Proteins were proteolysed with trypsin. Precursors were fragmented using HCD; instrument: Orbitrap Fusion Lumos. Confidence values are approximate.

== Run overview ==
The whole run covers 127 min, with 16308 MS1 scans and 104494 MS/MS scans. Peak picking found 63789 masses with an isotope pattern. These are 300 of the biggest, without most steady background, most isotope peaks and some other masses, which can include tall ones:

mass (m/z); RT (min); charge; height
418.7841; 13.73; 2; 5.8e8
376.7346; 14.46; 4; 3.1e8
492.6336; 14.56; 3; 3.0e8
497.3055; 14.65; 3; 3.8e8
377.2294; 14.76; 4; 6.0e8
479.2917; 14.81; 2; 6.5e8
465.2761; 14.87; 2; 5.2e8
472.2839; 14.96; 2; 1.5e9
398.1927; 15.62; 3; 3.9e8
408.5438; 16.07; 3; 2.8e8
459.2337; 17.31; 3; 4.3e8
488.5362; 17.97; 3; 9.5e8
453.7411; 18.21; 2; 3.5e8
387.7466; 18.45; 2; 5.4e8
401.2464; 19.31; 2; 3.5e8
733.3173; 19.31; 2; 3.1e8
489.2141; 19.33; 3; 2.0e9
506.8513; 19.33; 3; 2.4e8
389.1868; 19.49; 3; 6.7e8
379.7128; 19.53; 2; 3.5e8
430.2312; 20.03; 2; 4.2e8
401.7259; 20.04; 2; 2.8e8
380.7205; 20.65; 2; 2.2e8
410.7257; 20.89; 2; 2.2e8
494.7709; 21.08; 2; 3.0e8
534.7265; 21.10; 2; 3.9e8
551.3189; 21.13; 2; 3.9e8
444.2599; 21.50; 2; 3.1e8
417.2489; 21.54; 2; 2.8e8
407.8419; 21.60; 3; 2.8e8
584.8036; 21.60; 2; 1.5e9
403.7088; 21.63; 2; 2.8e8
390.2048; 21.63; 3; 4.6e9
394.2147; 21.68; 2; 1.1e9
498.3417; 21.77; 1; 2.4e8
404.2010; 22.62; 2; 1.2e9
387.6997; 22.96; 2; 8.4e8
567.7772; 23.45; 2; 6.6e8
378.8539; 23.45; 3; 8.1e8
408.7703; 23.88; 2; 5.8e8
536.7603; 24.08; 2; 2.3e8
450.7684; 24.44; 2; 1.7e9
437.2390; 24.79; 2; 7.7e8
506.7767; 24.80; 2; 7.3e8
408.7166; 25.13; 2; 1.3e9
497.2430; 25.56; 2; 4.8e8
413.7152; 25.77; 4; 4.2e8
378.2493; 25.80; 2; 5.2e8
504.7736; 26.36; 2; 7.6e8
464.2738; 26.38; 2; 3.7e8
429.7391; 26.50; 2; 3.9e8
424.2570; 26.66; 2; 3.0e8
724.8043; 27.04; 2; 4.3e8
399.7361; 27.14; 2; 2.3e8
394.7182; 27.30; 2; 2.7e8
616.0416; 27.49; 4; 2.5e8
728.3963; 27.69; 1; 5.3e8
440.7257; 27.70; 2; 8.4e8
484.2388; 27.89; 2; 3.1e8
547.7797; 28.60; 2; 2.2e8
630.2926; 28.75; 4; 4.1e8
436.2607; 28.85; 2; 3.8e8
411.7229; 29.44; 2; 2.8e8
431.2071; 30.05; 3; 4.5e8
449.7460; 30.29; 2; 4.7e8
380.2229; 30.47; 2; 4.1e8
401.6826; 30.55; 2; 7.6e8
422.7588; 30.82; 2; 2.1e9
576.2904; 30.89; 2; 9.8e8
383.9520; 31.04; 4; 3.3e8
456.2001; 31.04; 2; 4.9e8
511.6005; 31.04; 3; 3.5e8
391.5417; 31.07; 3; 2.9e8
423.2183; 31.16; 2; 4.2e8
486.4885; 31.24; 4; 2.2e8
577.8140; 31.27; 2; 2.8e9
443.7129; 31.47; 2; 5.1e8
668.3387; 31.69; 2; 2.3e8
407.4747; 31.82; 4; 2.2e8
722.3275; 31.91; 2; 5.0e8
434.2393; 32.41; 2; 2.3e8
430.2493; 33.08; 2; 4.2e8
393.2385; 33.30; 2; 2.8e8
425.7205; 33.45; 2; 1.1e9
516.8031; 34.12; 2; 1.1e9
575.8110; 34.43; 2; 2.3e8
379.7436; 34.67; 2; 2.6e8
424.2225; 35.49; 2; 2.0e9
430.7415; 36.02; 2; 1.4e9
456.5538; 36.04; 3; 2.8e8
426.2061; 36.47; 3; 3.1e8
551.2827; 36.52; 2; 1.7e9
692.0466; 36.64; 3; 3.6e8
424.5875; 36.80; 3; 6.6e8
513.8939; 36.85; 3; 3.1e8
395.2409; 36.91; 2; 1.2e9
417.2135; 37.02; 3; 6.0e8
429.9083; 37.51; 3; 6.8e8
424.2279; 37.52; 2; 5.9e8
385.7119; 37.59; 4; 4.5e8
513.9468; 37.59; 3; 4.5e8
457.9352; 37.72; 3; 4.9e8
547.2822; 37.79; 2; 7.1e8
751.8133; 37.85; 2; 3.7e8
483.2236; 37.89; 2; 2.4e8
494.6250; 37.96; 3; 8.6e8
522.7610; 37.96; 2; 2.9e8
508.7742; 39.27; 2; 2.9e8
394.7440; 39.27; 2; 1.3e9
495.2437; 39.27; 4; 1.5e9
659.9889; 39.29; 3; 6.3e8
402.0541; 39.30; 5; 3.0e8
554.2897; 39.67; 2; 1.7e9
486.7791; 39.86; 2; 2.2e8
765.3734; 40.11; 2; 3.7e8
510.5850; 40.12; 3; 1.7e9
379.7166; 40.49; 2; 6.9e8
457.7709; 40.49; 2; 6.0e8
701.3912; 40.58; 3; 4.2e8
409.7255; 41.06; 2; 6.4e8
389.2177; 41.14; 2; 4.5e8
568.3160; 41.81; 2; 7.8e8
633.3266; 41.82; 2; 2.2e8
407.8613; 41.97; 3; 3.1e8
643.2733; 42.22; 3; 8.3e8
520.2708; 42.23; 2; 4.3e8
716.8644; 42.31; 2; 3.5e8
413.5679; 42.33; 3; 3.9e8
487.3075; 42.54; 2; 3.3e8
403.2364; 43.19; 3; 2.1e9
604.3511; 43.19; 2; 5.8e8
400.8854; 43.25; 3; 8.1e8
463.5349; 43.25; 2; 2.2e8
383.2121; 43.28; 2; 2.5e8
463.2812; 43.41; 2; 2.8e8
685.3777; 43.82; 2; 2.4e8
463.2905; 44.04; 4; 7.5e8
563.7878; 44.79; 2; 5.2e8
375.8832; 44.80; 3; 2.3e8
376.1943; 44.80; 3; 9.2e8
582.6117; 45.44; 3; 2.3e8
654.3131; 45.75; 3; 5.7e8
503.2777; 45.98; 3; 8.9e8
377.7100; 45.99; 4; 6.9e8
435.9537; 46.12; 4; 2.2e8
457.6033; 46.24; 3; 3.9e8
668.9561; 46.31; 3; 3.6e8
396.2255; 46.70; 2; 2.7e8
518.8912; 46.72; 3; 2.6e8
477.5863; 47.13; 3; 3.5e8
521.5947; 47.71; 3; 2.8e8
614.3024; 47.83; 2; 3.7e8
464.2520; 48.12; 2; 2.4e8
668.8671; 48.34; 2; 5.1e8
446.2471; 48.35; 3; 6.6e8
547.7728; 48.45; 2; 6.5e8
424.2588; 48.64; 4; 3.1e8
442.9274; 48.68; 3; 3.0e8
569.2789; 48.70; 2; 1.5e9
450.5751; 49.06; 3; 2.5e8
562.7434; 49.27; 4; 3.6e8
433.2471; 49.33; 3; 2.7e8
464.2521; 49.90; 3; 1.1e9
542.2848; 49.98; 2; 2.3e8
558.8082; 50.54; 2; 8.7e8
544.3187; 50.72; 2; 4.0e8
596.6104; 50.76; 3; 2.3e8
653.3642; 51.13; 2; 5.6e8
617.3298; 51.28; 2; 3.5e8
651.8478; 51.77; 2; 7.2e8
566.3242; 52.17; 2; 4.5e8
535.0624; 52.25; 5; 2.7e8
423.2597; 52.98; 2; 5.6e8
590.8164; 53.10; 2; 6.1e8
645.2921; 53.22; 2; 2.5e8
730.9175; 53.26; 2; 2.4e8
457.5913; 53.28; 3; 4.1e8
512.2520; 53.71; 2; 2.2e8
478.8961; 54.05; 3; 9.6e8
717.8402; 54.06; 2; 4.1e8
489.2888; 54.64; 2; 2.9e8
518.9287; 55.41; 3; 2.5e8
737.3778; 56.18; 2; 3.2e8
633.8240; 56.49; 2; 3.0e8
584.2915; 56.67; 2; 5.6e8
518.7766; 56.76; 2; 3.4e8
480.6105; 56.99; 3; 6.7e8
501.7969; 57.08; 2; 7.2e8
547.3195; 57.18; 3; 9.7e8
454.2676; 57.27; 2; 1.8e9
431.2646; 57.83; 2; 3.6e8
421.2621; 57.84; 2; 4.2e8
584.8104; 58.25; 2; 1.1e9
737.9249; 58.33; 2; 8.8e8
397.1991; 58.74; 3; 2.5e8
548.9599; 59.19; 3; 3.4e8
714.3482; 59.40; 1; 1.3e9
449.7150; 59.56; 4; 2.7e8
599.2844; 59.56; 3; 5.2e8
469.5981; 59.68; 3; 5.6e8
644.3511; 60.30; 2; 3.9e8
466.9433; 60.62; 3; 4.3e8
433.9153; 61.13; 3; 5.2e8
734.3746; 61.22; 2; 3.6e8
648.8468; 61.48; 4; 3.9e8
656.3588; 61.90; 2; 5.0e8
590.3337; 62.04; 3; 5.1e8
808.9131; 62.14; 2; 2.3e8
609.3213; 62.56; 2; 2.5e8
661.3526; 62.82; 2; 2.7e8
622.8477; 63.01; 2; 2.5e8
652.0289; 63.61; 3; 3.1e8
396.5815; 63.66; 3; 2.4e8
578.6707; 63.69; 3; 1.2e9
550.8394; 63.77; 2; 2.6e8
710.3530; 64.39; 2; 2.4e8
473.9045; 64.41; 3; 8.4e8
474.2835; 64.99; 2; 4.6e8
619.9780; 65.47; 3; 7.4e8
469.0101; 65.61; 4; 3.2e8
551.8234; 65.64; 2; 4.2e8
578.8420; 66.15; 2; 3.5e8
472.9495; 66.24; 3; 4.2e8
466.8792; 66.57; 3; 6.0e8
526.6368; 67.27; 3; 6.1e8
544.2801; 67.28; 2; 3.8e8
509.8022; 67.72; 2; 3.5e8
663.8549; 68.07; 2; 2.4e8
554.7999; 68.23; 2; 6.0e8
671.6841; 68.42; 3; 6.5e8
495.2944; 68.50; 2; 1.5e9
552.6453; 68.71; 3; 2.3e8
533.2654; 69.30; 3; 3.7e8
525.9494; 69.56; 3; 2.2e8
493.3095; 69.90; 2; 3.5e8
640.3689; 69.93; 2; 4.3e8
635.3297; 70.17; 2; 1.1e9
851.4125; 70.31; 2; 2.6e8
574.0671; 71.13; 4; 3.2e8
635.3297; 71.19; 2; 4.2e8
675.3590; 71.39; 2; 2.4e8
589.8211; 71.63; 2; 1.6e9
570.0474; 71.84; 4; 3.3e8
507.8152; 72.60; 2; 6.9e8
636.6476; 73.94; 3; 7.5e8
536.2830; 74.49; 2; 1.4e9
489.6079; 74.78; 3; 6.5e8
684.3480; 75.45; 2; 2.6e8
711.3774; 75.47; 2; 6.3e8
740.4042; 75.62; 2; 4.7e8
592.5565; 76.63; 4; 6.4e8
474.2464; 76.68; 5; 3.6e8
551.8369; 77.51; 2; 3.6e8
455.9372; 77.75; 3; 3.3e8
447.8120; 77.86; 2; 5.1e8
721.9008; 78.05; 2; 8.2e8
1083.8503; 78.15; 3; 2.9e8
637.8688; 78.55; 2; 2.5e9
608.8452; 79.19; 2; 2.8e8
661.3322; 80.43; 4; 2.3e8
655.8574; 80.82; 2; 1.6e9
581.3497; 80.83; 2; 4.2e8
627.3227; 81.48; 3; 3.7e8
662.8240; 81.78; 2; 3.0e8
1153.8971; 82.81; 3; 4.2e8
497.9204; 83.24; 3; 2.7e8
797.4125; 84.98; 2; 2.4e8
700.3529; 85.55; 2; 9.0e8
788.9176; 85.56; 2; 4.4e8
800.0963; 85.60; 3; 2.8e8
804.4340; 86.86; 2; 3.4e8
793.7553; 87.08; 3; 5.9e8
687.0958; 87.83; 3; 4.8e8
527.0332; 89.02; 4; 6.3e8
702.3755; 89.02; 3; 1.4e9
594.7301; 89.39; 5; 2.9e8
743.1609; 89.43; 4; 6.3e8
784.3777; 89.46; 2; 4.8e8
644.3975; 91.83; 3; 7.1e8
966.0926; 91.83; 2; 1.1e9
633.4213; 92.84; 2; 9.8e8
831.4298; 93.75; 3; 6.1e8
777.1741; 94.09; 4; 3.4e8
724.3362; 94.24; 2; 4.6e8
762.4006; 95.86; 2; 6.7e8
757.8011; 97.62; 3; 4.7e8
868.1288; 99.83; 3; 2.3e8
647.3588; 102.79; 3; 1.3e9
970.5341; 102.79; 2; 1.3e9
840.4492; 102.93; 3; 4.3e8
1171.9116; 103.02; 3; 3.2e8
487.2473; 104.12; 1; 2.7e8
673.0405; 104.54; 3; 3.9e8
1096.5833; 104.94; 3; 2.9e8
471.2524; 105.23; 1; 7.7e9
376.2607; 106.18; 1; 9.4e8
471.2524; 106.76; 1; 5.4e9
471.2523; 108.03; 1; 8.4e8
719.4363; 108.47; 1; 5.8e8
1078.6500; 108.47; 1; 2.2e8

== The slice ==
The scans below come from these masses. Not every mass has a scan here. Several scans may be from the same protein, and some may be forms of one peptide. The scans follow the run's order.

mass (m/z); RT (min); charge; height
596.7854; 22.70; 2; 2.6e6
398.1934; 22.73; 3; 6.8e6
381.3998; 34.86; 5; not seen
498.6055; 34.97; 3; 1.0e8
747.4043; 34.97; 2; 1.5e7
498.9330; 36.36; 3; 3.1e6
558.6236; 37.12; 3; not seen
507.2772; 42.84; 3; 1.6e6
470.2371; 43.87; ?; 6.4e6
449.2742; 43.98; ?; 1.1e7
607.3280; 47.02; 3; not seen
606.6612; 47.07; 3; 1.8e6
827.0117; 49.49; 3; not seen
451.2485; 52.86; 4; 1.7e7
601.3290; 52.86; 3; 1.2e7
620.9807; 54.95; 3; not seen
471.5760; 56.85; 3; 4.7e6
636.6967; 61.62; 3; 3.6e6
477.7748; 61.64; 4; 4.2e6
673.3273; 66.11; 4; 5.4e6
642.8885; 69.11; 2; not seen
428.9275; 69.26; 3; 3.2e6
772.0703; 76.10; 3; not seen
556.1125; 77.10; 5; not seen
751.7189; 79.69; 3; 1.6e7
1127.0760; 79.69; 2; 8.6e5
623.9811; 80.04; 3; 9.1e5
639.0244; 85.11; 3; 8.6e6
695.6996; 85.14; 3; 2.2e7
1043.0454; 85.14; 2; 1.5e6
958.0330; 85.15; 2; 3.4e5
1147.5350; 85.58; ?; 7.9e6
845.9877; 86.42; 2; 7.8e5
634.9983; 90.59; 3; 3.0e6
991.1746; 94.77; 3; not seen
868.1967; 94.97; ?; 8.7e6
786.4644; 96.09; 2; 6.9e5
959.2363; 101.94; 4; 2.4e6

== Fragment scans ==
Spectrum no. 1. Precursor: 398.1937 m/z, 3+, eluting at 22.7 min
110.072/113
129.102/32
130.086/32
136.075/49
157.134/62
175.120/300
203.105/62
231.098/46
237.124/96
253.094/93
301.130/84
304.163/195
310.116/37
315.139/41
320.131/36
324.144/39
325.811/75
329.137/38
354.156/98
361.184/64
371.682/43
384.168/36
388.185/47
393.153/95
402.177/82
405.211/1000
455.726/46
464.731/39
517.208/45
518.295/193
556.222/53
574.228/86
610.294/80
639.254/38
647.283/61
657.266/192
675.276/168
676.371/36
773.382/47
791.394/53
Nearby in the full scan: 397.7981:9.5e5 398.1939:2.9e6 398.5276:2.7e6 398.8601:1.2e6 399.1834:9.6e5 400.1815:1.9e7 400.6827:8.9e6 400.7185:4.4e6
Labelled peaks: 110.072 imm H, 136.075 imm Y, 175.120 y1, 203.105 int(TE-CO), 231.098 int(TE), 237.124 a2, 253.094 int(HD), 301.130 int(YH), 304.163 y2, 310.116 int(HDG), 329.137 b6-H2O++, 384.168 b3-H2O, 388.185 y3-NH3, 402.177 b3, 405.211 y3, 455.726 y8-H2O++, 464.731 y8++, 517.208 b4, 518.295 y4, 556.222 b5-H2O, 574.228 b5, 647.283 a6, 657.266 b6-H2O, 675.276 b6, 676.371 y6, 773.382 y7-H2O, 791.394 y7
Peptide call: TYHDGTITER, probability 99%

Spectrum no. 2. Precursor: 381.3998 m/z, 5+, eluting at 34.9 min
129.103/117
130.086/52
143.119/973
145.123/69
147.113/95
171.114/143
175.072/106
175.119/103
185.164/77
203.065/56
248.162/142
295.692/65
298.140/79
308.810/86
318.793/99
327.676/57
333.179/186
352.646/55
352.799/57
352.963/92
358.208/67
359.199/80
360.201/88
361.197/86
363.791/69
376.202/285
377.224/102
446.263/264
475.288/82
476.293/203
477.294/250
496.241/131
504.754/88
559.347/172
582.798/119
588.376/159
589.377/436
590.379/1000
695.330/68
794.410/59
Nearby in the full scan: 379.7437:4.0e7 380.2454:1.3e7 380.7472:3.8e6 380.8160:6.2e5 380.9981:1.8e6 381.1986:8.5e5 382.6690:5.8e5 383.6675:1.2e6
Labelled peaks: 175.119 y1, 327.676 y5++, 376.202 y6++, 496.241 y8-NH3++, 504.754 y8++, 582.798 y10++
Peptide call: VC(cam)GHLGLGVQEPHRGER isolated at M+2, probability 90%

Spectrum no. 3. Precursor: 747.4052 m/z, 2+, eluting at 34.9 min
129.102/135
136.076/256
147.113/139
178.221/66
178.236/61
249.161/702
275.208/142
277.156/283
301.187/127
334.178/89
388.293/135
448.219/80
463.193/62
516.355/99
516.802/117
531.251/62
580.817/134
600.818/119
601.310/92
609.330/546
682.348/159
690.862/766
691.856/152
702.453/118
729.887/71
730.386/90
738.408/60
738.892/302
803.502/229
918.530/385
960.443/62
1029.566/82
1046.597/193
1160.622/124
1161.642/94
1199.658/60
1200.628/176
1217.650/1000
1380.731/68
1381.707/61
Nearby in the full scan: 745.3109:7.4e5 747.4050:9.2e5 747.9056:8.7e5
Labelled peaks: 129.102 y1-H2O, 136.076 imm Y, 147.113 y1, 249.161 a2, 275.208 y2, 277.156 b2, 334.178 b3, 388.293 y3, 448.219 b4, 463.193 int(YGNQ), 516.355 y4, 580.817 y10++, 600.818 y11-NH3++, 609.330 y11++, 682.348 y12-NH3++, 690.862 y12++, 702.453 y6, 738.408 precursor-H2O++, 738.892 precursor-NH3++, 803.502 y7, 918.530 y8, 960.443 b9-H2O, 1029.566 y9-NH3, 1046.597 y9, 1160.622 y10, 1199.658 y11-H2O, 1200.628 y11-NH3, 1217.650 y11, 1380.731 y12
Peptide call: IYGNQDTSVQLKK, probability 99%

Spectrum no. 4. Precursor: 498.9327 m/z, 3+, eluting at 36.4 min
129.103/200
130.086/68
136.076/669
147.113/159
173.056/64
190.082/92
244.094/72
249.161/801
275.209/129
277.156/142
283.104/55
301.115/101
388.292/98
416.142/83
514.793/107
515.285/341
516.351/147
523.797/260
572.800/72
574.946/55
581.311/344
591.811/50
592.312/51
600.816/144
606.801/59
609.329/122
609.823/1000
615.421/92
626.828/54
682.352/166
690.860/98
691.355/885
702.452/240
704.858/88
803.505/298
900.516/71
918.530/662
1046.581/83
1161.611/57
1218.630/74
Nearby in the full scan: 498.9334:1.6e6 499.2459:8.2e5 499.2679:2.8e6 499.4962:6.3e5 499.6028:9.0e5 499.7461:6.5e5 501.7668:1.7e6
Relative to scan 3, this peptide measures about 0.98 Da heavier. The peaks in common include scan 3's y1, y2, y3, y4, y6, y7, y8 and y9. Shifted by that mass, divided by the ion's charge: that scan's y10 to 1161.611, y10++ to 581.311, y11 to 1218.630, y11++ to 609.823, y12++ to 691.355.
Labelled peaks: 129.103 y1-H2O, 130.086 y1-NH3, 136.076 imm Y, 147.113 y1, 173.056 int(GN(deam)), 244.094 int(N(deam)Q), 249.161 a2, 275.209 y2, 277.156 b2, 301.115 int(GN(deam)Q), 388.292 y3, 416.142 int(GN(deam)QD), 514.793 y9-H2O++, 515.285 y9-NH3++, 516.351 y4, 523.797 y9++, 572.800 y10-NH3++, 581.311 y10++, 600.816 y11-H2O++, 609.823 y11++, 615.421 y5, 682.352 y12-H2O++, 691.355 y12++, 702.452 y6, 803.505 y7, 900.516 y8-H2O, 918.530 y8, 1046.581 y9, 1161.611 y10, 1218.630 y11
Peptide call: IYGN(deam)QDTSVQLKK, probability 99%

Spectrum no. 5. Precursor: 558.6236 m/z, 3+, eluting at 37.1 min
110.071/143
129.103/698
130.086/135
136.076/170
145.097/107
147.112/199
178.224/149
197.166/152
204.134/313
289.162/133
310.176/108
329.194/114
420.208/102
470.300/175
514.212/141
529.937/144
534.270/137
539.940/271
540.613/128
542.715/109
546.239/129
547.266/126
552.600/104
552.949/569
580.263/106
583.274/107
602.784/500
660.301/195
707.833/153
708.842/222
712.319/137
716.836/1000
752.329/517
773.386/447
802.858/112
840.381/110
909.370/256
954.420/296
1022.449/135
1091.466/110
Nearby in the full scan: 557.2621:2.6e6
Labelled peaks: 110.071 imm H, 129.103 y1-H2O, 130.086 y1-NH3, 136.076 imm Y, 147.112 y1, 204.134 y2, 420.208 y4, 470.300 b4, 546.239 y9++, 552.949 precursor-NH3+++, 583.274 y5, 602.784 y10++, 660.301 y11++, 707.833 y12-H2O++, 712.319 y6, 716.836 y12++, 773.386 y13++, 840.381 y7, 954.420 y8, 1091.466 y9
Peptide call: KIIDLHNQEYSEGK, probability 99%

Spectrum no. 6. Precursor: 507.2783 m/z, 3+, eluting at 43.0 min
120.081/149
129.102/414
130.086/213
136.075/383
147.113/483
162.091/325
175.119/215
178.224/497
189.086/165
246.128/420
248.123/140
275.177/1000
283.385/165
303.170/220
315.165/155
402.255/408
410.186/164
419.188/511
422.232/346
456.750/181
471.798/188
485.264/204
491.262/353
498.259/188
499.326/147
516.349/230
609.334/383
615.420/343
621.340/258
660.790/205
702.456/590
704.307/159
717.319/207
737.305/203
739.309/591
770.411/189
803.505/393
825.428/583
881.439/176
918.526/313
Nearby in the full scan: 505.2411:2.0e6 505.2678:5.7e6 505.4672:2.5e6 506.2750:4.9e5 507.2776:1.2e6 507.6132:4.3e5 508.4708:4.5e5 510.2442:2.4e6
Against scan 3, the neutral mass is about 26.02 Da heavier. The peaks in common include scan 3's y1, y4, y6, y7, y8 and y11++. Shifted by that mass: scan 3's b2 to 303.170.
Labelled peaks: 129.102 y1-H2O, 130.086 y1-NH3, 136.075 imm Y, 147.113 y1, 189.086 int(TS), 275.177 a2, 303.170 b2, 315.165 int(SVQ), 402.255 y7++, 499.326 y4-NH3, 516.349 y4, 609.334 y11++, 615.420 y5, 702.456 y6, 717.319 b6, 803.505 y7, 918.526 y8
Peptide call: (+26)-IYGNQDTSVQLKK, probability 85%

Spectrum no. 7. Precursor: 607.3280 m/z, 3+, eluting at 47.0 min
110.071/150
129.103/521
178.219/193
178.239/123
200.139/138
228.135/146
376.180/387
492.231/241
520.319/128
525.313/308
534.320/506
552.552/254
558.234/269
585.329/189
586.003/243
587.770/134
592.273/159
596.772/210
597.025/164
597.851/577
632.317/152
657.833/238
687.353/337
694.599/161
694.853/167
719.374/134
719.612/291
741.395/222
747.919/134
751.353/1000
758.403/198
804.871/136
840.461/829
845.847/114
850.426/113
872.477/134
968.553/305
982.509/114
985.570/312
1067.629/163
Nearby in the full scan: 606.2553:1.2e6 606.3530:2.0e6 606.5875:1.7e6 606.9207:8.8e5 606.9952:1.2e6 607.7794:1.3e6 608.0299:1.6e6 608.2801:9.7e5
Labelled peaks: 129.103 y1-H2O, 200.139 a2, 228.135 b2, 376.180 y6++, 525.313 b9-H2O++, 534.320 b9++, 585.329 precursor-CH4SO+++, 687.353 y6-CH4SO, 741.395 b6, 751.353 y6, 840.461 b7, 850.426 y7, 968.553 b8, 1067.629 b9
Peptide call: LNEREVVKVPM(ox)MQTK isolated at M+2, probability 45%; alternatively LNEREVVKVPMM(ox)QTK isolated at M+2, probability 40%
These differ only in where the modification sits.

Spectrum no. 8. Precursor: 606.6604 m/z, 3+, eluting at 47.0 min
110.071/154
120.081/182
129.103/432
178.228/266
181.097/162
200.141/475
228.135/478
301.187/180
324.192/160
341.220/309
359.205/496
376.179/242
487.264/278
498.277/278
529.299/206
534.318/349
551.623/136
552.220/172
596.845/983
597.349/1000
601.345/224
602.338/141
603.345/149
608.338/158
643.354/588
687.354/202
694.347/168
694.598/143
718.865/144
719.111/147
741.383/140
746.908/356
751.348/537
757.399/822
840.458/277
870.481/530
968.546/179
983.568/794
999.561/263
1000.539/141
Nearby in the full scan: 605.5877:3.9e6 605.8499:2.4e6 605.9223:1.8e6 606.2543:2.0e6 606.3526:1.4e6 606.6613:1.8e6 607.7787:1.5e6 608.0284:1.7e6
Labelled peaks: 129.103 y1-H2O, 200.141 a2, 228.135 b2, 376.179 y6++, 534.318 b9++, 687.354 y6-CH4SO, 741.383 b6, 751.348 y6, 840.458 b7, 968.546 b8
Peptide call: LNEREVVKVPMM(ox)QTK, probability 55%; alternatively LNEREVVKVPM(ox)MQTK, probability 35%
These differ only in where the modification sits.
Likely also present: QVLLNGVQPSR/2 at m/z 605.85, with 341.220 b3, 359.205 y3, 487.264 y4, 643.354 y6, 757.399 y7, 870.481 y8, 983.568 y9

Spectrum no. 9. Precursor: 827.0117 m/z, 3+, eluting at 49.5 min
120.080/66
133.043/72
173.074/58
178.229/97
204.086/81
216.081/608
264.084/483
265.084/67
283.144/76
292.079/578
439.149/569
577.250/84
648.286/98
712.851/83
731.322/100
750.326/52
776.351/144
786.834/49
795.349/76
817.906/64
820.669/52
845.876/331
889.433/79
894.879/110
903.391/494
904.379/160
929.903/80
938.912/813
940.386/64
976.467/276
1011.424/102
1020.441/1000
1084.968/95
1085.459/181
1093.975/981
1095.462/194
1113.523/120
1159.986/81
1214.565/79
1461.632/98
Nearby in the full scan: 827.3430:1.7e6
Labelled peaks: 120.080 imm F, 133.043 a1, 264.084 a2, 292.079 b2, 439.149 b3, 577.250 y4, 648.286 y5, 731.322 y12++, 776.351 y6, 786.834 y13-NH3++, 795.349 y13++, 820.669 precursor-H2O+++, 845.876 y14++, 889.433 y7, 894.879 y15-NH3++, 903.391 y15++, 929.903 y16-H2O++, 938.912 y16++, 976.467 y8, 1011.424 y17-H2O++, 1020.441 y17++, 1084.968 y18-H2O++, 1085.459 y18-NH3++, 1093.975 y18++, 1113.523 y9, 1214.565 y10, 1461.632 y12
Peptide call: C(cam)MFYADTQSC(cam)THSLQAQNC(cam)R isolated at M+1, probability 99%

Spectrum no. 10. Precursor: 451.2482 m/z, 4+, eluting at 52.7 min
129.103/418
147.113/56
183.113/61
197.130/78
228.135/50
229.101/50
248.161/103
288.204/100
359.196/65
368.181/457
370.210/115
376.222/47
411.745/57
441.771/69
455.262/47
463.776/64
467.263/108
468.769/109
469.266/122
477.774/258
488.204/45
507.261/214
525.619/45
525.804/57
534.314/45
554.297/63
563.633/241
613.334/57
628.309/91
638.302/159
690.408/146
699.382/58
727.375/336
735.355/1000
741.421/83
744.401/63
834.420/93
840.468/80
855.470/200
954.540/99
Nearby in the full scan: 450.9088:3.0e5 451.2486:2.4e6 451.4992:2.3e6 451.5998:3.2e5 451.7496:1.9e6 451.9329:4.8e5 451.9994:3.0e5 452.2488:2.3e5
Labelled peaks: 129.103 y1-H2O, 147.113 y1, 197.130 int(VP), 228.135 b2, 229.101 int(PM), 248.161 y2, 359.196 y3-NH3, 368.181 y6++, 376.222 y3, 488.204 int(PMMQ), 507.261 y4, 525.619 y13+++, 525.804 b9-NH3++, 534.314 b9++, 563.633 y14+++, 638.302 y5, 735.355 y6, 834.420 y7, 840.468 b7
Peptide call: LNEREVVKVPMMQTK, probability 99%

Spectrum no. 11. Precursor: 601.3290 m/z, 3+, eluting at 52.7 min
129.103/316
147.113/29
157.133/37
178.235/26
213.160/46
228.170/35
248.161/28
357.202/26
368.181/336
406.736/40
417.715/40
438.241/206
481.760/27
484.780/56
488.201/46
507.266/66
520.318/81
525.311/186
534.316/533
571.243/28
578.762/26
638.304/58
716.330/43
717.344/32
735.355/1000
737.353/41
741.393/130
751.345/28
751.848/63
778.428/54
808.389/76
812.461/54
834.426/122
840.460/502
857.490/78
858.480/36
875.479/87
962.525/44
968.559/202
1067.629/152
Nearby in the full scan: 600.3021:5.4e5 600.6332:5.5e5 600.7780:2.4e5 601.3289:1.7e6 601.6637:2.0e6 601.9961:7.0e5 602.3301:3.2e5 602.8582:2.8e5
The same neutral mass as scan 10, at another charge and at about the same time. Recurring here: that scan's b9++, y1, y2, y4, y5, y6, y6++ and y7.
Labelled peaks: 129.103 y1-H2O, 147.113 y1, 228.170 int(VK), 248.161 y2, 368.181 y6++, 417.715 y7++, 481.760 y8++, 484.780 b8++, 488.201 int(PMMQ), 507.266 y4, 525.311 b9-H2O++, 534.316 b9++, 638.304 y5, 717.344 y6-H2O, 735.355 y6, 741.393 b6, 812.461 a7, 834.426 y7, 840.460 b7, 962.525 y8, 968.559 b8, 1067.629 b9
Peptide call: LNEREVVKVPMMQTK, probability 99%

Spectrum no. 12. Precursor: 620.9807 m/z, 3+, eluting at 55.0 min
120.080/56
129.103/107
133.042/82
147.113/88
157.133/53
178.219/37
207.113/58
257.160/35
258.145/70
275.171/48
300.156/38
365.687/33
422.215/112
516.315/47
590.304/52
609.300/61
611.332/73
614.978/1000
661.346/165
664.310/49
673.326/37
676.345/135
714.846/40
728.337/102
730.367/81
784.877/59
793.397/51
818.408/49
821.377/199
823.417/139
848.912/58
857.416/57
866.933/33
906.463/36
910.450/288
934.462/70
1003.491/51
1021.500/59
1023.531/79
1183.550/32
Labelled peaks: 120.080 imm F, 129.103 y1-H2O, 133.042 imm C(cam), 147.113 y1, 257.160 y2-H2O, 258.145 y2-NH3, 275.171 y2, 422.215 b4-NH3, 516.315 y4, 590.304 b6-NH3, 614.978 precursor-H2O+++, 661.346 b7-NH3, 664.310 b12-H2O++, 676.345 y5, 728.337 b13-H2O++, 784.877 b14-H2O++, 818.408 y14++, 821.377 b8-NH3, 823.417 y6, 848.912 b15-H2O++, 866.933 y15++, 910.450 y7, 934.462 b9-NH3, 1021.500 b10-NH3, 1023.531 y8, 1183.550 y9
Peptide call: QPGRPAAC(cam)LSFC(cam)QLQK, probability 99%

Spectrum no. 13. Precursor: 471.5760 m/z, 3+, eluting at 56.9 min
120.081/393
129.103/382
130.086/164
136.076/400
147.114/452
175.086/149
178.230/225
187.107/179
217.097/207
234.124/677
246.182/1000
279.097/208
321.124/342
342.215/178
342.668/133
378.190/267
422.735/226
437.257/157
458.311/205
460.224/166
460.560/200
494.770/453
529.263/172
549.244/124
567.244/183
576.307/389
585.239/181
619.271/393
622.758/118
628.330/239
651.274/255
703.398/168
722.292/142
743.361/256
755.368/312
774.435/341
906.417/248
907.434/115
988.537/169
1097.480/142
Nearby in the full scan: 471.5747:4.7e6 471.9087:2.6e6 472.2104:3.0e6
Labelled peaks: 120.081 imm F, 129.103 y1-H2O, 130.086 y1-NH3, 136.076 imm Y, 147.114 y1, 234.124 a2, 246.182 y2, 279.097 int(YD), 437.257 y8++, 494.770 y9++, 576.307 y10++, 703.398 y6, 774.435 y7, 988.537 y9
Peptide call: NFYDVADKVDVK, probability 99%

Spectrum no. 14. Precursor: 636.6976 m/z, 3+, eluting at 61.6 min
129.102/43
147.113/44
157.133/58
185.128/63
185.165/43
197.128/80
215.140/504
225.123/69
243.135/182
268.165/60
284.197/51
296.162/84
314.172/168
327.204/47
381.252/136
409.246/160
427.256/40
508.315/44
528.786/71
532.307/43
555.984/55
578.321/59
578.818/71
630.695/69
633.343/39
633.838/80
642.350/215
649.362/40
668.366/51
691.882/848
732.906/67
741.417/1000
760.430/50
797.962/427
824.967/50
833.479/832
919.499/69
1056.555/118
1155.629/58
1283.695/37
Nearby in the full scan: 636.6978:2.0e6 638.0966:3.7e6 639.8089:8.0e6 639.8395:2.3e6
Labelled peaks: 129.102 y1-H2O, 147.113 y1, 157.133 int(LA-CO), 185.128 int(LA), 215.140 a2, 225.123 b2-H2O, 243.135 b2, 284.197 int(ALV), 296.162 b3-H2O, 314.172 b3, 327.204 int(VVQ), 409.246 b4-H2O, 427.256 b4, 508.315 b5-H2O, 528.786 y8++, 532.307 y13+++, 555.984 y14+++, 578.321 y9++, 578.818 y9++ 13C, 630.695 precursor-H2O+++, 633.343 y10-H2O++, 633.838 y10-NH3++, 642.350 y10++, 649.362 y5, 691.882 y11++, 732.906 y12-NH3++, 741.417 y12++, 797.962 y13++, 824.967 y14-NH3++, 833.479 y14++, 919.499 y7, 1056.555 y8, 1155.629 y9, 1283.695 y10
Peptide call: ELALVVQVHNRPEYLK, probability 99%

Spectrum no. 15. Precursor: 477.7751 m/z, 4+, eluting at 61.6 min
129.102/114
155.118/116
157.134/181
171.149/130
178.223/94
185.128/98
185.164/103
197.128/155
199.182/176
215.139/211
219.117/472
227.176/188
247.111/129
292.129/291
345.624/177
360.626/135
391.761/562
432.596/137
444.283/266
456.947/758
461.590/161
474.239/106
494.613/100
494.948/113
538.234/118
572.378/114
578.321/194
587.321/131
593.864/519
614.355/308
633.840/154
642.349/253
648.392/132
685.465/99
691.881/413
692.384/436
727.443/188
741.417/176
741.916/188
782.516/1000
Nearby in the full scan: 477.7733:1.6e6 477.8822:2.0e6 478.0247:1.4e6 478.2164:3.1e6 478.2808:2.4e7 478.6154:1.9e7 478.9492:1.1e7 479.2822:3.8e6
Same neutral mass as scan 14, in a different charge state and at about the same time. Recurring here: scan 14's y9++, y10++, y11++ and y12++.
Labelled peaks: 129.102 y1-H2O, 215.139 a2, 461.590 y11+++, 494.613 y12+++, 494.948 y12+++ 13C, 578.321 y9++, 633.840 y10-NH3++, 642.349 y10++, 691.881 y11++, 692.384 y11++ 13C, 741.417 y12++, 741.916 y12++ 13C
Peptide call: ELALVVQVHNRPEYLK, probability 90%
Likely also present: M(ox)VSGFIPLKPTVK/3 at m/z 478.28, with 247.111 b2, 444.283 y4, 538.234 b5, 572.378 y5, 685.465 y6, 782.516 y7

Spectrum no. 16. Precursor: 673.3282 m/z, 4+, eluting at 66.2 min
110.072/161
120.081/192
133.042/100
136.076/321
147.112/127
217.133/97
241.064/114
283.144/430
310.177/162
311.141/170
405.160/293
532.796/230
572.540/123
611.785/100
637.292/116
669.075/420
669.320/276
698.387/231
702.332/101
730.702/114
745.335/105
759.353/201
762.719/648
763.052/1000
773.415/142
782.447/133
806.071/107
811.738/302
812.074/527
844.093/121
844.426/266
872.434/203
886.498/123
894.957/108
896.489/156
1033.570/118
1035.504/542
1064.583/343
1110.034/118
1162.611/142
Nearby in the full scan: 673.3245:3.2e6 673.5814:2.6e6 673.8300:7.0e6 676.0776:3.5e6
Labelled peaks: 110.072 imm H, 120.081 imm F, 133.042 a1, 136.076 imm Y, 147.112 y1, 310.177 y2, 405.160 b3, 532.796 y9++, 669.075 precursor-NH3++++, 669.320 precursor-NH3++++ 13C, 702.332 b19+++, 745.335 b6, 762.719 y20+++, 763.052 y20+++ 13C, 782.447 y6, 811.738 y21+++, 812.074 y21+++ 13C, 844.093 y22+++, 844.426 y22+++ 13C, 896.489 y7, 1064.583 y9
Peptide call: C(cam)PFPSRPDN(deam)GFVNHPANPVLYYK, probability 65%; alternatively C(cam)PFPSRPDNGFVN(deam)HPANPVLYYK, probability 10%
These differ only in where the modification sits.

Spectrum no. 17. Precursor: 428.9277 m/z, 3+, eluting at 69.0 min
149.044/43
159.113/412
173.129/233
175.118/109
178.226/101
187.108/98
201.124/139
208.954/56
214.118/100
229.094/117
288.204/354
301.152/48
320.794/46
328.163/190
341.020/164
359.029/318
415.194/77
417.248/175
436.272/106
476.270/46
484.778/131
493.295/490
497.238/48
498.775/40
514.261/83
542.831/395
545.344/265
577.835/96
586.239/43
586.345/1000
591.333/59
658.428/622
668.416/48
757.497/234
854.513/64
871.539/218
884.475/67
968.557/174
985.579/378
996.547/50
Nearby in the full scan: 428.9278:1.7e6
Labelled peaks: 159.113 int(SV-CO), 173.129 a2, 175.118 y1, 187.108 int(SV), 201.124 b2, 214.118 int(VN), 229.094 int(NN), 288.204 y2, 301.152 int(SVN), 328.163 int(VNN), 415.194 int(SVNN), 417.248 y3, 436.272 y7++, 484.778 y8-NH3++, 493.295 y8++, 542.831 y9++, 545.344 y4, 577.835 y10-NH3++, 586.345 y10++, 658.428 y5, 757.497 y6, 854.513 y7-NH3, 871.539 y7, 968.557 y8-NH3, 985.579 y8
Peptide call: LSVNNVLKEIR, probability 99%

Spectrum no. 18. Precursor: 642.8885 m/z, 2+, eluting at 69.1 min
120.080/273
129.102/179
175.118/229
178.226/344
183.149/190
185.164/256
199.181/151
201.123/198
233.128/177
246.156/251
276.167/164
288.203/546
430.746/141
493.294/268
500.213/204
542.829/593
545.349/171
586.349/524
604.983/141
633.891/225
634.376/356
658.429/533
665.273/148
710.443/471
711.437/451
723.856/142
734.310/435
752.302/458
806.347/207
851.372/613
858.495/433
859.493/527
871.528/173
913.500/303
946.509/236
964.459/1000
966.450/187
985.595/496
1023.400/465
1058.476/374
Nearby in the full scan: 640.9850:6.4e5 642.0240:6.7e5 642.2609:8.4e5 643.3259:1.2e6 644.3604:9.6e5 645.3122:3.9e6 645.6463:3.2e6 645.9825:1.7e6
Same neutral mass as scan 17, at another charge and at about the same time. Recurring here: that scan's y2, y4, y5, y7, y8, y8++, y9++ and y10++.
Labelled peaks: 175.118 y1, 201.123 b2, 288.203 y2, 493.294 y8++, 542.829 y9++, 545.349 y4, 586.349 y10++, 633.891 precursor-H2O++, 634.376 precursor-NH3++, 658.429 y5, 871.528 y7, 985.595 y8
Peptide call: LSVNNVLKEIR, probability 99%

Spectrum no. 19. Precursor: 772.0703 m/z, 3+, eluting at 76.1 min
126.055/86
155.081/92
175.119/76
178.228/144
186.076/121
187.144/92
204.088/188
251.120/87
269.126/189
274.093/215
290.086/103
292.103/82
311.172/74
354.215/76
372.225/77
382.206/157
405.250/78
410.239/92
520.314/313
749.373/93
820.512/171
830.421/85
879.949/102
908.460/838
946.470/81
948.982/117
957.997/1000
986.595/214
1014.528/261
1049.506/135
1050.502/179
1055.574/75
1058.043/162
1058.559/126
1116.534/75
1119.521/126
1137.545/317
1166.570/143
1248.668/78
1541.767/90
Labelled peaks: 269.126 b4-H2O, 382.206 b5-H2O, 830.421 y14++, 879.949 y15++, 908.460 y16++, 948.982 y17-H2O++, 957.997 y17++, 986.595 y9, 1014.528 y18++, 1058.043 y19++, 1248.668 y11
Peptide call: AGASIVGVNC(cam)HFDPTISLQTVK, probability 90%

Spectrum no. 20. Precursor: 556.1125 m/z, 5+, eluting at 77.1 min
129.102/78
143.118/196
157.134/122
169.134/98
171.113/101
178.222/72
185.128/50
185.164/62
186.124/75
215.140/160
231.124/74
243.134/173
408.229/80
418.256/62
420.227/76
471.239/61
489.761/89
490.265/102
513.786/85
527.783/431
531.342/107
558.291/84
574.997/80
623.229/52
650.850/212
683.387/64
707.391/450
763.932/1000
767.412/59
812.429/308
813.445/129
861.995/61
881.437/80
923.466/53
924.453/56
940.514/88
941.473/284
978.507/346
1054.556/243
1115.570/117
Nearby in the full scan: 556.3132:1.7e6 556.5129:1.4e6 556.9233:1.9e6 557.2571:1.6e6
Labelled peaks: 129.102 y1-H2O, 143.118 int(LG-CO), 171.113 int(LG), 186.124 int(GK), 215.140 a2, 243.134 b2, 420.227 y3, 489.761 y8++, 490.265 y8++ 13C, 527.783 b9++, 558.291 y9++, 574.997 y15+++, 650.850 y11++, 707.391 y12++, 763.932 y13++, 767.412 y6, 861.995 y15++, 940.514 b8, 978.507 y8, 1054.556 b9, 1115.570 y9
Peptide call: IEEIRLEGNPVILGKHPNSFIC(cam)LK, probability 90%

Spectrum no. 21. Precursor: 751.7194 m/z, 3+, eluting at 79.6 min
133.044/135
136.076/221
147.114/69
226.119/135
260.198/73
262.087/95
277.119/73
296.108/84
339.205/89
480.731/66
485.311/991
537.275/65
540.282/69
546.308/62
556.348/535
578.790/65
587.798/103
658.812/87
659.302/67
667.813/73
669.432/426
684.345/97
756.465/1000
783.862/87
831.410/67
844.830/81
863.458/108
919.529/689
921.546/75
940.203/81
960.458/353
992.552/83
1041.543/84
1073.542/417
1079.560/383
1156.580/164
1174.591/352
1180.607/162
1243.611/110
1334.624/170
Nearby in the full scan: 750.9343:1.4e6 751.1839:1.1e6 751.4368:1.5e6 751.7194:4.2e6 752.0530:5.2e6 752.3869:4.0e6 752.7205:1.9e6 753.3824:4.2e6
Labelled peaks: 133.044 imm C(cam), 136.076 imm Y, 147.114 y1, 226.119 int(PQ), 260.198 y2, 262.087 int(TC(cam)), 277.119 int(FE), 339.205 int(PQI), 480.731 b8++, 485.311 y4, 537.275 b9++, 540.282 y9++, 546.308 int(IRFE), 556.348 y5, 578.790 b10-H2O++, 587.798 b10++, 658.812 b11-H2O++, 659.302 b11-NH3++, 667.813 b11++, 669.432 y6, 684.345 b6, 756.465 y7, 783.862 b13-H2O++, 831.410 b7, 863.458 y14++, 919.529 y8, 960.458 b8, 1041.543 y17++, 1073.542 b9, 1079.560 y9, 1156.580 b10-H2O, 1174.591 b10, 1180.607 y10, 1334.624 b11
Peptide call: GNDQIRFELTC(cam)YSLAPQIK, probability 99%

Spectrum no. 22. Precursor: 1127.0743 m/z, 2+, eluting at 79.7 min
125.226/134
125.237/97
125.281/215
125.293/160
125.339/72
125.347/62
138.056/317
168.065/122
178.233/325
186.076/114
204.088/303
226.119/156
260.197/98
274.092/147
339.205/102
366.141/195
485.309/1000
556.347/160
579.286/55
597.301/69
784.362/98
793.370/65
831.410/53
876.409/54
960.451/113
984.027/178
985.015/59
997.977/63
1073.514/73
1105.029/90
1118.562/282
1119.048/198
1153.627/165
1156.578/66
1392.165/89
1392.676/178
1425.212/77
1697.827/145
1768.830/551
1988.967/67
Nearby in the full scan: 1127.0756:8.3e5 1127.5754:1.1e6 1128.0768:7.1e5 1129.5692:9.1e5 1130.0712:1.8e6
Same neutral mass as scan 21, in a different charge state and at about the same time. Shared peaks include that scan's b7, b8, y2, y4 and y5.
Labelled peaks: 226.119 int(PQ), 260.197 y2, 339.205 int(PQI), 485.309 y4, 556.347 y5, 579.286 b10-NH3++, 831.410 b7, 876.409 b15-NH3++, 960.451 b8, 984.027 y16++, 1118.562 precursor-NH3++, 1156.578 b10-H2O, 1768.830 b15
Peptide call: GNDQIRFELTC(cam)YSLAPQIK, probability 90%

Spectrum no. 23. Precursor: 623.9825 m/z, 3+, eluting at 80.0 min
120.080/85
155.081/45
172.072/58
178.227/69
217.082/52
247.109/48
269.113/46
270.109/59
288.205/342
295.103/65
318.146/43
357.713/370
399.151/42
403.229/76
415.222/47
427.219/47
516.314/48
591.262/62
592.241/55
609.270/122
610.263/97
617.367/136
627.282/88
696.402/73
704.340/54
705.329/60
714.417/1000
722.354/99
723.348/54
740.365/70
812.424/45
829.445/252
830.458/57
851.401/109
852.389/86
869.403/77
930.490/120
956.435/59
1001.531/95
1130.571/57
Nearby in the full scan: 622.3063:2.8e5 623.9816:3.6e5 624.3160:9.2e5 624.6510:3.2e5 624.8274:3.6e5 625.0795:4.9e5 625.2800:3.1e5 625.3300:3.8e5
Labelled peaks: 120.080 imm F, 217.082 int(TD), 288.205 y2, 357.713 y6++, 403.229 y3, 415.222 y7++, 427.219 int(DPTI), 516.314 y4, 609.270 b5-H2O, 617.367 y5, 627.282 b5, 696.402 y6-H2O, 714.417 y6, 722.354 b6-H2O, 723.348 b6-NH3, 740.365 b6, 812.424 y7-NH3, 829.445 y7, 851.401 b7-H2O, 852.389 b7-NH3, 869.403 b7, 930.490 y8, 1001.531 y9, 1130.571 y10
Peptide call: QYSFTIEATDPTIDLR, probability 99%

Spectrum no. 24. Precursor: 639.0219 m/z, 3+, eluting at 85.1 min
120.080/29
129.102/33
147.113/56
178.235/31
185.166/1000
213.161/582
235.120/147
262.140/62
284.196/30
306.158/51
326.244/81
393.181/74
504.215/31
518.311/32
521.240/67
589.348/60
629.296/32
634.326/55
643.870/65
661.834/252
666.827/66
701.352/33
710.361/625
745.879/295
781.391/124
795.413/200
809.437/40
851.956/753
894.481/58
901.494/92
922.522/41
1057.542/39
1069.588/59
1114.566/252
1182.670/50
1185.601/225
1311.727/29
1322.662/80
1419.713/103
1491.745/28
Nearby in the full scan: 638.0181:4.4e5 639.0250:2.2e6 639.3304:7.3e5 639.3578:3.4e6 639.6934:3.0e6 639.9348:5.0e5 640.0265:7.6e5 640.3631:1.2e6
Labelled peaks: 120.080 imm F, 129.102 y1-H2O, 147.113 y1, 185.166 a2, 213.161 b2, 235.120 int(PH), 262.140 y2, 284.196 int(LVA), 306.158 int(APH), 326.244 b3, 393.181 y3, 504.215 y4-NH3, 521.240 y4, 634.326 y5, 661.834 y11++, 701.352 y12-H2O++, 710.361 y12++, 745.879 y13++, 781.391 y6, 795.413 y14++, 851.956 y15++, 894.481 y7, 901.494 y16++, 1057.542 y8, 1114.566 y9, 1185.601 y10, 1322.662 y11, 1419.713 y12
Peptide call: LVLVAPHAGYIFIQMDK, probability 99%

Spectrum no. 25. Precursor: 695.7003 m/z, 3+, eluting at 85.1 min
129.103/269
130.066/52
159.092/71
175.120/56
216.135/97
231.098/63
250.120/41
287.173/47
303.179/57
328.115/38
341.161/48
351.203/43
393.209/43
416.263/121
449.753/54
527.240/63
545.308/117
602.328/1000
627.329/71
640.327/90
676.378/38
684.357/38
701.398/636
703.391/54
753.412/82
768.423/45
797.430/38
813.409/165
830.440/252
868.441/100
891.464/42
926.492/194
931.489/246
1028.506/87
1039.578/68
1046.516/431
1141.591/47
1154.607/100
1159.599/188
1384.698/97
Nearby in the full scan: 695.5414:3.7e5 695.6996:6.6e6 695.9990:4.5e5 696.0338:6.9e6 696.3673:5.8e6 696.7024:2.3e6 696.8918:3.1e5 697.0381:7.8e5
Labelled peaks: 159.092 imm W, 175.120 y1, 216.135 int(SK), 231.098 int(TE), 287.173 b3, 303.179 y2, 341.161 int(PGW), 351.203 y6++, 416.263 y3, 527.240 int(PGWW), 545.308 y4, 602.328 y5, 627.329 b6, 640.327 int(PGWWL), 701.398 y6, 753.412 int(PGWWLL), 813.409 b7, 830.440 y7, 926.492 b8, 931.489 y8, 1028.506 y9-H2O, 1039.578 b9, 1046.516 y9, 1141.591 y10-H2O, 1154.607 b10, 1159.599 y10, 1384.698 b12
Peptide call: ASKPGWWLLDTEVGEIQR, probability 99%

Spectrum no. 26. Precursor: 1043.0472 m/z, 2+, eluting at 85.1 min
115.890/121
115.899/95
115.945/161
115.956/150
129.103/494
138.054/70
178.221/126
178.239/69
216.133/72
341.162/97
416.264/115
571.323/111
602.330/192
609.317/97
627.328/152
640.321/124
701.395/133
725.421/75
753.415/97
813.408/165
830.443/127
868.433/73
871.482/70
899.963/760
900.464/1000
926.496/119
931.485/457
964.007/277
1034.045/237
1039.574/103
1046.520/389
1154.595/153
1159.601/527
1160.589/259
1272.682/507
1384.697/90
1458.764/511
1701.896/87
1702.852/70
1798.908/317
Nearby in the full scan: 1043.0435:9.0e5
Same neutral mass as scan 25, at another charge and at about the same time. Shared peaks include scan 25's b12, y3, y5, y6, y7, y8, y9 and y10.
Labelled peaks: 216.133 int(SK), 341.162 int(PGW), 416.264 y3, 602.330 y5, 609.317 b6-H2O, 627.328 b6, 701.395 y6, 753.415 int(PGWWLL), 813.408 b7, 830.443 y7, 899.963 y15++, 900.464 y15++ 13C, 926.496 b8, 931.485 y8, 964.007 y16++, 1034.045 precursor-H2O++, 1039.574 b9, 1046.520 y9, 1154.595 b10, 1159.601 y10, 1272.682 y11, 1384.697 b12, 1458.764 y12, 1798.908 y15
Peptide call: ASKPGWWLLDTEVGEIQR, probability 99%

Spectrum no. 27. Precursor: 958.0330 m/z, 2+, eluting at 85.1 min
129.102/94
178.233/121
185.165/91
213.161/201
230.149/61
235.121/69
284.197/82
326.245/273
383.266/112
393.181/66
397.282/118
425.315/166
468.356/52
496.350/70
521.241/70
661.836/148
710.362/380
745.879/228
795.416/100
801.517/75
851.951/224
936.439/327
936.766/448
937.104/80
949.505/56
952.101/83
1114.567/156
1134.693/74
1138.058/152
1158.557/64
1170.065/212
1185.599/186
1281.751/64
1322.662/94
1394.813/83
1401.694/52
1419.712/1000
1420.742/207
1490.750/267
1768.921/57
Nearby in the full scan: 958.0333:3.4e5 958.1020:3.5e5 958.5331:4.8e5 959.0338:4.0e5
The same neutral mass as scan 24, in a different charge state and at about the same time. Shared peaks include scan 24's y10, y11, y11++, y12, y12++, y13++, y14++ and y15++.
Labelled peaks: 129.102 y1-H2O, 185.165 a2, 213.161 b2, 235.121 int(PH), 284.197 int(LVA), 326.245 b3, 383.266 int(VLVA), 393.181 y3, 425.315 b4, 468.356 a5, 496.350 b5, 521.241 y4, 661.836 y11++, 710.362 y12++, 745.879 y13++, 795.416 y14++, 851.951 y15++, 1114.567 y9, 1185.599 y10, 1281.751 b12, 1322.662 y11, 1394.813 b13, 1401.694 y12-H2O, 1419.712 y12, 1490.750 y13
Peptide call: LVLVAPHAGYIFIQMDK, probability 99%

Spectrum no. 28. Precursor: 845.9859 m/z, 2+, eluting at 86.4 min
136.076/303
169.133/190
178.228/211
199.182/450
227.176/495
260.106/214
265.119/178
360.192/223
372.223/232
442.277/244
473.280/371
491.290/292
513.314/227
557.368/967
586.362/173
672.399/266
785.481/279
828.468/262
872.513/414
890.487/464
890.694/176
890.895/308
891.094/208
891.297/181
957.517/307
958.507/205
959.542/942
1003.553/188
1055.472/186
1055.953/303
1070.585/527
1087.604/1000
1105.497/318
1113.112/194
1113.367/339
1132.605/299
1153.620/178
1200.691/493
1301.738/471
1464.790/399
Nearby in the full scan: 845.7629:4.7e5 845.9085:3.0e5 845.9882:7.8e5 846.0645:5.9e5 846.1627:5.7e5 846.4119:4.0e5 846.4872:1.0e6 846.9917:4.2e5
Labelled peaks: 136.076 imm Y, 199.182 a2, 227.176 b2, 265.119 int(YT), 473.280 b4-H2O, 491.290 b4, 557.368 y5, 586.362 b5-H2O, 672.399 y6, 785.481 y7, 872.513 y8, 959.542 y9, 1070.585 y10-NH3, 1087.604 y10, 1200.691 y11, 1301.738 y12, 1464.790 y13
Peptide call: LIYTLQSSIDPLSLK, probability 99%

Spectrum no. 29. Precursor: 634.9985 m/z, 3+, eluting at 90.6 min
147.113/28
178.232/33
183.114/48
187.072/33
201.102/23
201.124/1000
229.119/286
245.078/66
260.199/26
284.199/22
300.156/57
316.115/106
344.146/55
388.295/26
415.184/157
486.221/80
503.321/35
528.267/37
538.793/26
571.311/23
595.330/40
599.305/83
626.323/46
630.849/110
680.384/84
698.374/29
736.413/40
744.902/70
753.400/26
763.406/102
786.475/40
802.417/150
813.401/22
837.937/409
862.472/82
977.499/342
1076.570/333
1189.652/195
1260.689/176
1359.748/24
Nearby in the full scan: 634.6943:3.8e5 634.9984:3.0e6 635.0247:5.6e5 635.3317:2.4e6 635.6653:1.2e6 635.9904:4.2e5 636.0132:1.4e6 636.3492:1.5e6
Labelled peaks: 147.113 y1, 187.072 int(AD), 201.124 a2, 229.119 b2, 245.078 int(DE), 260.199 y2, 284.199 int(VAL), 300.156 b3, 316.115 int(ADE), 344.146 int(DEV), 388.295 y3, 415.184 b4, 503.321 y4, 538.793 y9++, 595.330 y10++, 630.849 y11++, 680.384 y12++, 744.902 y13++, 763.406 y6, 802.417 y14++, 837.937 y15++, 862.472 y7, 977.499 y8, 1076.570 y9, 1189.652 y10, 1260.689 y11, 1359.748 y12
Peptide call: DLADEVALVDVMEDKLK, probability 99%

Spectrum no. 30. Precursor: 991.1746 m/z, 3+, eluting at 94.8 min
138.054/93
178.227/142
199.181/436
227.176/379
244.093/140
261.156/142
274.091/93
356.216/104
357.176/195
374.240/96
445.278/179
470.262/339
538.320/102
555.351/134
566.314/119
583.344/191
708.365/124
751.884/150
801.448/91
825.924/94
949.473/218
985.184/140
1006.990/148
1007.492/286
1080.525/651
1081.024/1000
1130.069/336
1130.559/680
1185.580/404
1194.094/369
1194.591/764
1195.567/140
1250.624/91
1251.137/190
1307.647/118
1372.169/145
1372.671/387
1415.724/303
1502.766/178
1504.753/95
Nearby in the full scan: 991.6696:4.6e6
Labelled peaks: 199.181 a2, 227.176 b2, 244.093 int(EN), 261.156 y2, 356.216 b3, 357.176 int(LEN), 374.240 y3, 445.278 y4, 470.262 b4, 555.351 a5, 566.314 b5-NH3, 583.344 b5, 708.365 y12++, 751.884 y13++, 801.448 y7, 949.473 y16++, 1006.990 y17++, 1007.492 y17++ 13C, 1080.525 y18++, 1081.024 y18++ 13C, 1130.069 y19++, 1185.580 y20-NH3++, 1194.094 y20++, 1194.591 y20++ 13C, 1250.624 y21++, 1307.647 y22++, 1372.169 y23++, 1372.671 y23++ 13C, 1415.724 y12, 1502.766 y13
Peptide call: ILENIQVFDFTFSPEEMKQLDALNK isolated at M+2, probability 99%

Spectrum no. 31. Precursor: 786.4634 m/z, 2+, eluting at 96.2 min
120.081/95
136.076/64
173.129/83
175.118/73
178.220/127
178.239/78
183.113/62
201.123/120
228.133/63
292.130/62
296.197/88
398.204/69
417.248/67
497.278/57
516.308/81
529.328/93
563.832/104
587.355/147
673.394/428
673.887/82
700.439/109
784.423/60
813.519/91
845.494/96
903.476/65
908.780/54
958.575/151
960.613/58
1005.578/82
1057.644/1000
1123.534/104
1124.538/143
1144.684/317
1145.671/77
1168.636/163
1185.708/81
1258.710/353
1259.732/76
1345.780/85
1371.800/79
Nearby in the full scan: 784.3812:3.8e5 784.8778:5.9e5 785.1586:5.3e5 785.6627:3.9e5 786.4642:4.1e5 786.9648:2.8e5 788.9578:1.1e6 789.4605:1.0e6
Labelled peaks: 120.081 imm F, 173.129 a2, 175.118 y1, 183.113 b2-H2O, 201.123 b2, 228.133 int(LN), 296.197 b3-H2O, 417.248 y3, 497.278 b5-H2O, 516.308 y4, 529.328 y9++, 563.832 y10-H2O++, 587.355 y5, 700.439 y6, 813.519 y7, 1057.644 y9, 1144.684 y10, 1258.710 y11, 1371.800 y12
Peptide call: VTLNSPFLLAVLER, probability 99%

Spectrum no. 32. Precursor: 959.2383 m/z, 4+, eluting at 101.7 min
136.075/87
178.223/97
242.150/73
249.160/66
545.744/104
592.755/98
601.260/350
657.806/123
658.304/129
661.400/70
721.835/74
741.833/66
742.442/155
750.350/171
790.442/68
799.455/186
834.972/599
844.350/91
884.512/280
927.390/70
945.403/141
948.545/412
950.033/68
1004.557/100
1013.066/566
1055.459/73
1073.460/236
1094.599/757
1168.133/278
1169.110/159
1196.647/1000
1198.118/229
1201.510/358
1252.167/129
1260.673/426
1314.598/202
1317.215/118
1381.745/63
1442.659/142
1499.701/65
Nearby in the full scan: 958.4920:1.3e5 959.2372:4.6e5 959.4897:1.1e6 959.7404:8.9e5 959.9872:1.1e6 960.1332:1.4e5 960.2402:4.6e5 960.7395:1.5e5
Labelled peaks: 136.075 imm Y, 242.150 int(QL), 249.160 a2, 592.755 b10-NH3++, 601.260 b10++, 657.806 b11++, 658.304 b11++ 13C, 661.400 y5, 721.835 b12++, 741.833 b13-NH3++, 742.442 y12++, 750.350 b13++, 790.442 y6, 799.455 y13++, 834.972 y14++, 844.350 b7, 884.512 y15++, 927.390 b8-H2O, 945.403 b8, 948.545 y16++, 1004.557 y8, 1013.066 y17++, 1055.459 b9-H2O, 1073.460 b9, 1094.599 y18++, 1168.133 y19++, 1196.647 y20++, 1201.510 b10, 1252.167 y21-NH3++, 1260.673 y21++, 1314.598 b11, 1317.215 y22++, 1442.659 b12, 1499.701 b13
Peptide call: IYEDHDATQQLQGFYEQVANPLLRDVELLYPR, probability 99%

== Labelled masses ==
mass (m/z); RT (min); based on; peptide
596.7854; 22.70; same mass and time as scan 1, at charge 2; TYHDGTITER
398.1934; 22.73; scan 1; TYHDGTITER
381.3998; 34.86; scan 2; VC(cam)GHLGLGVQEPHRGER isolated at M+2
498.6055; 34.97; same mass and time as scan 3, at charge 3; IYGNQDTSVQLKK
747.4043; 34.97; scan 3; IYGNQDTSVQLKK
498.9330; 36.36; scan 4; IYGN(deam)QDTSVQLKK
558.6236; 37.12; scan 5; KIIDLHNQEYSEGK
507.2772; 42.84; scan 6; (+26)-IYGNQDTSVQLKK
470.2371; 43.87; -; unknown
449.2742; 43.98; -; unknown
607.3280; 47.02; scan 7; LNEREVVKVPM(ox)MQTK isolated at M+2 (site uncertain)
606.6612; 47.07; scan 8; LNEREVVKVPMM(ox)QTK (site uncertain)
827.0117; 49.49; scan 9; C(cam)MFYADTQSC(cam)THSLQAQNC(cam)R isolated at M+1
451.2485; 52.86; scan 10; LNEREVVKVPMMQTK
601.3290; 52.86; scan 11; LNEREVVKVPMMQTK
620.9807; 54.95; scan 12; QPGRPAAC(cam)LSFC(cam)QLQK
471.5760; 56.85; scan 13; NFYDVADKVDVK
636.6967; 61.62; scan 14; ELALVVQVHNRPEYLK
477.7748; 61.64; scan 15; ELALVVQVHNRPEYLK
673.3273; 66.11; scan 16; C(cam)PFPSRPDN(deam)GFVNHPANPVLYYK (uncertain)
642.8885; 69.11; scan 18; LSVNNVLKEIR
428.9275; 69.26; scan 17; LSVNNVLKEIR
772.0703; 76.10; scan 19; AGASIVGVNC(cam)HFDPTISLQTVK
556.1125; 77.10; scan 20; IEEIRLEGNPVILGKHPNSFIC(cam)LK
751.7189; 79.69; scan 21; GNDQIRFELTC(cam)YSLAPQIK
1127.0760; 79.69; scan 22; GNDQIRFELTC(cam)YSLAPQIK
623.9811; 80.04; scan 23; QYSFTIEATDPTIDLR
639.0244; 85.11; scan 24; LVLVAPHAGYIFIQMDK
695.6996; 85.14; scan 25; ASKPGWWLLDTEVGEIQR
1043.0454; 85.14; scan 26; ASKPGWWLLDTEVGEIQR
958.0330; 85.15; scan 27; LVLVAPHAGYIFIQMDK
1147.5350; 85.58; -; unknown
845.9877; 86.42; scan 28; LIYTLQSSIDPLSLK
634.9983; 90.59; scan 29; DLADEVALVDVMEDKLK
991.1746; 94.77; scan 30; ILENIQVFDFTFSPEEMKQLDALNK isolated at M+2
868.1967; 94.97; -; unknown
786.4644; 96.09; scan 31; VTLNSPFLLAVLER
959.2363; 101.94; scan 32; IYEDHDATQQLQGFYEQVANPLLRDVELLYPR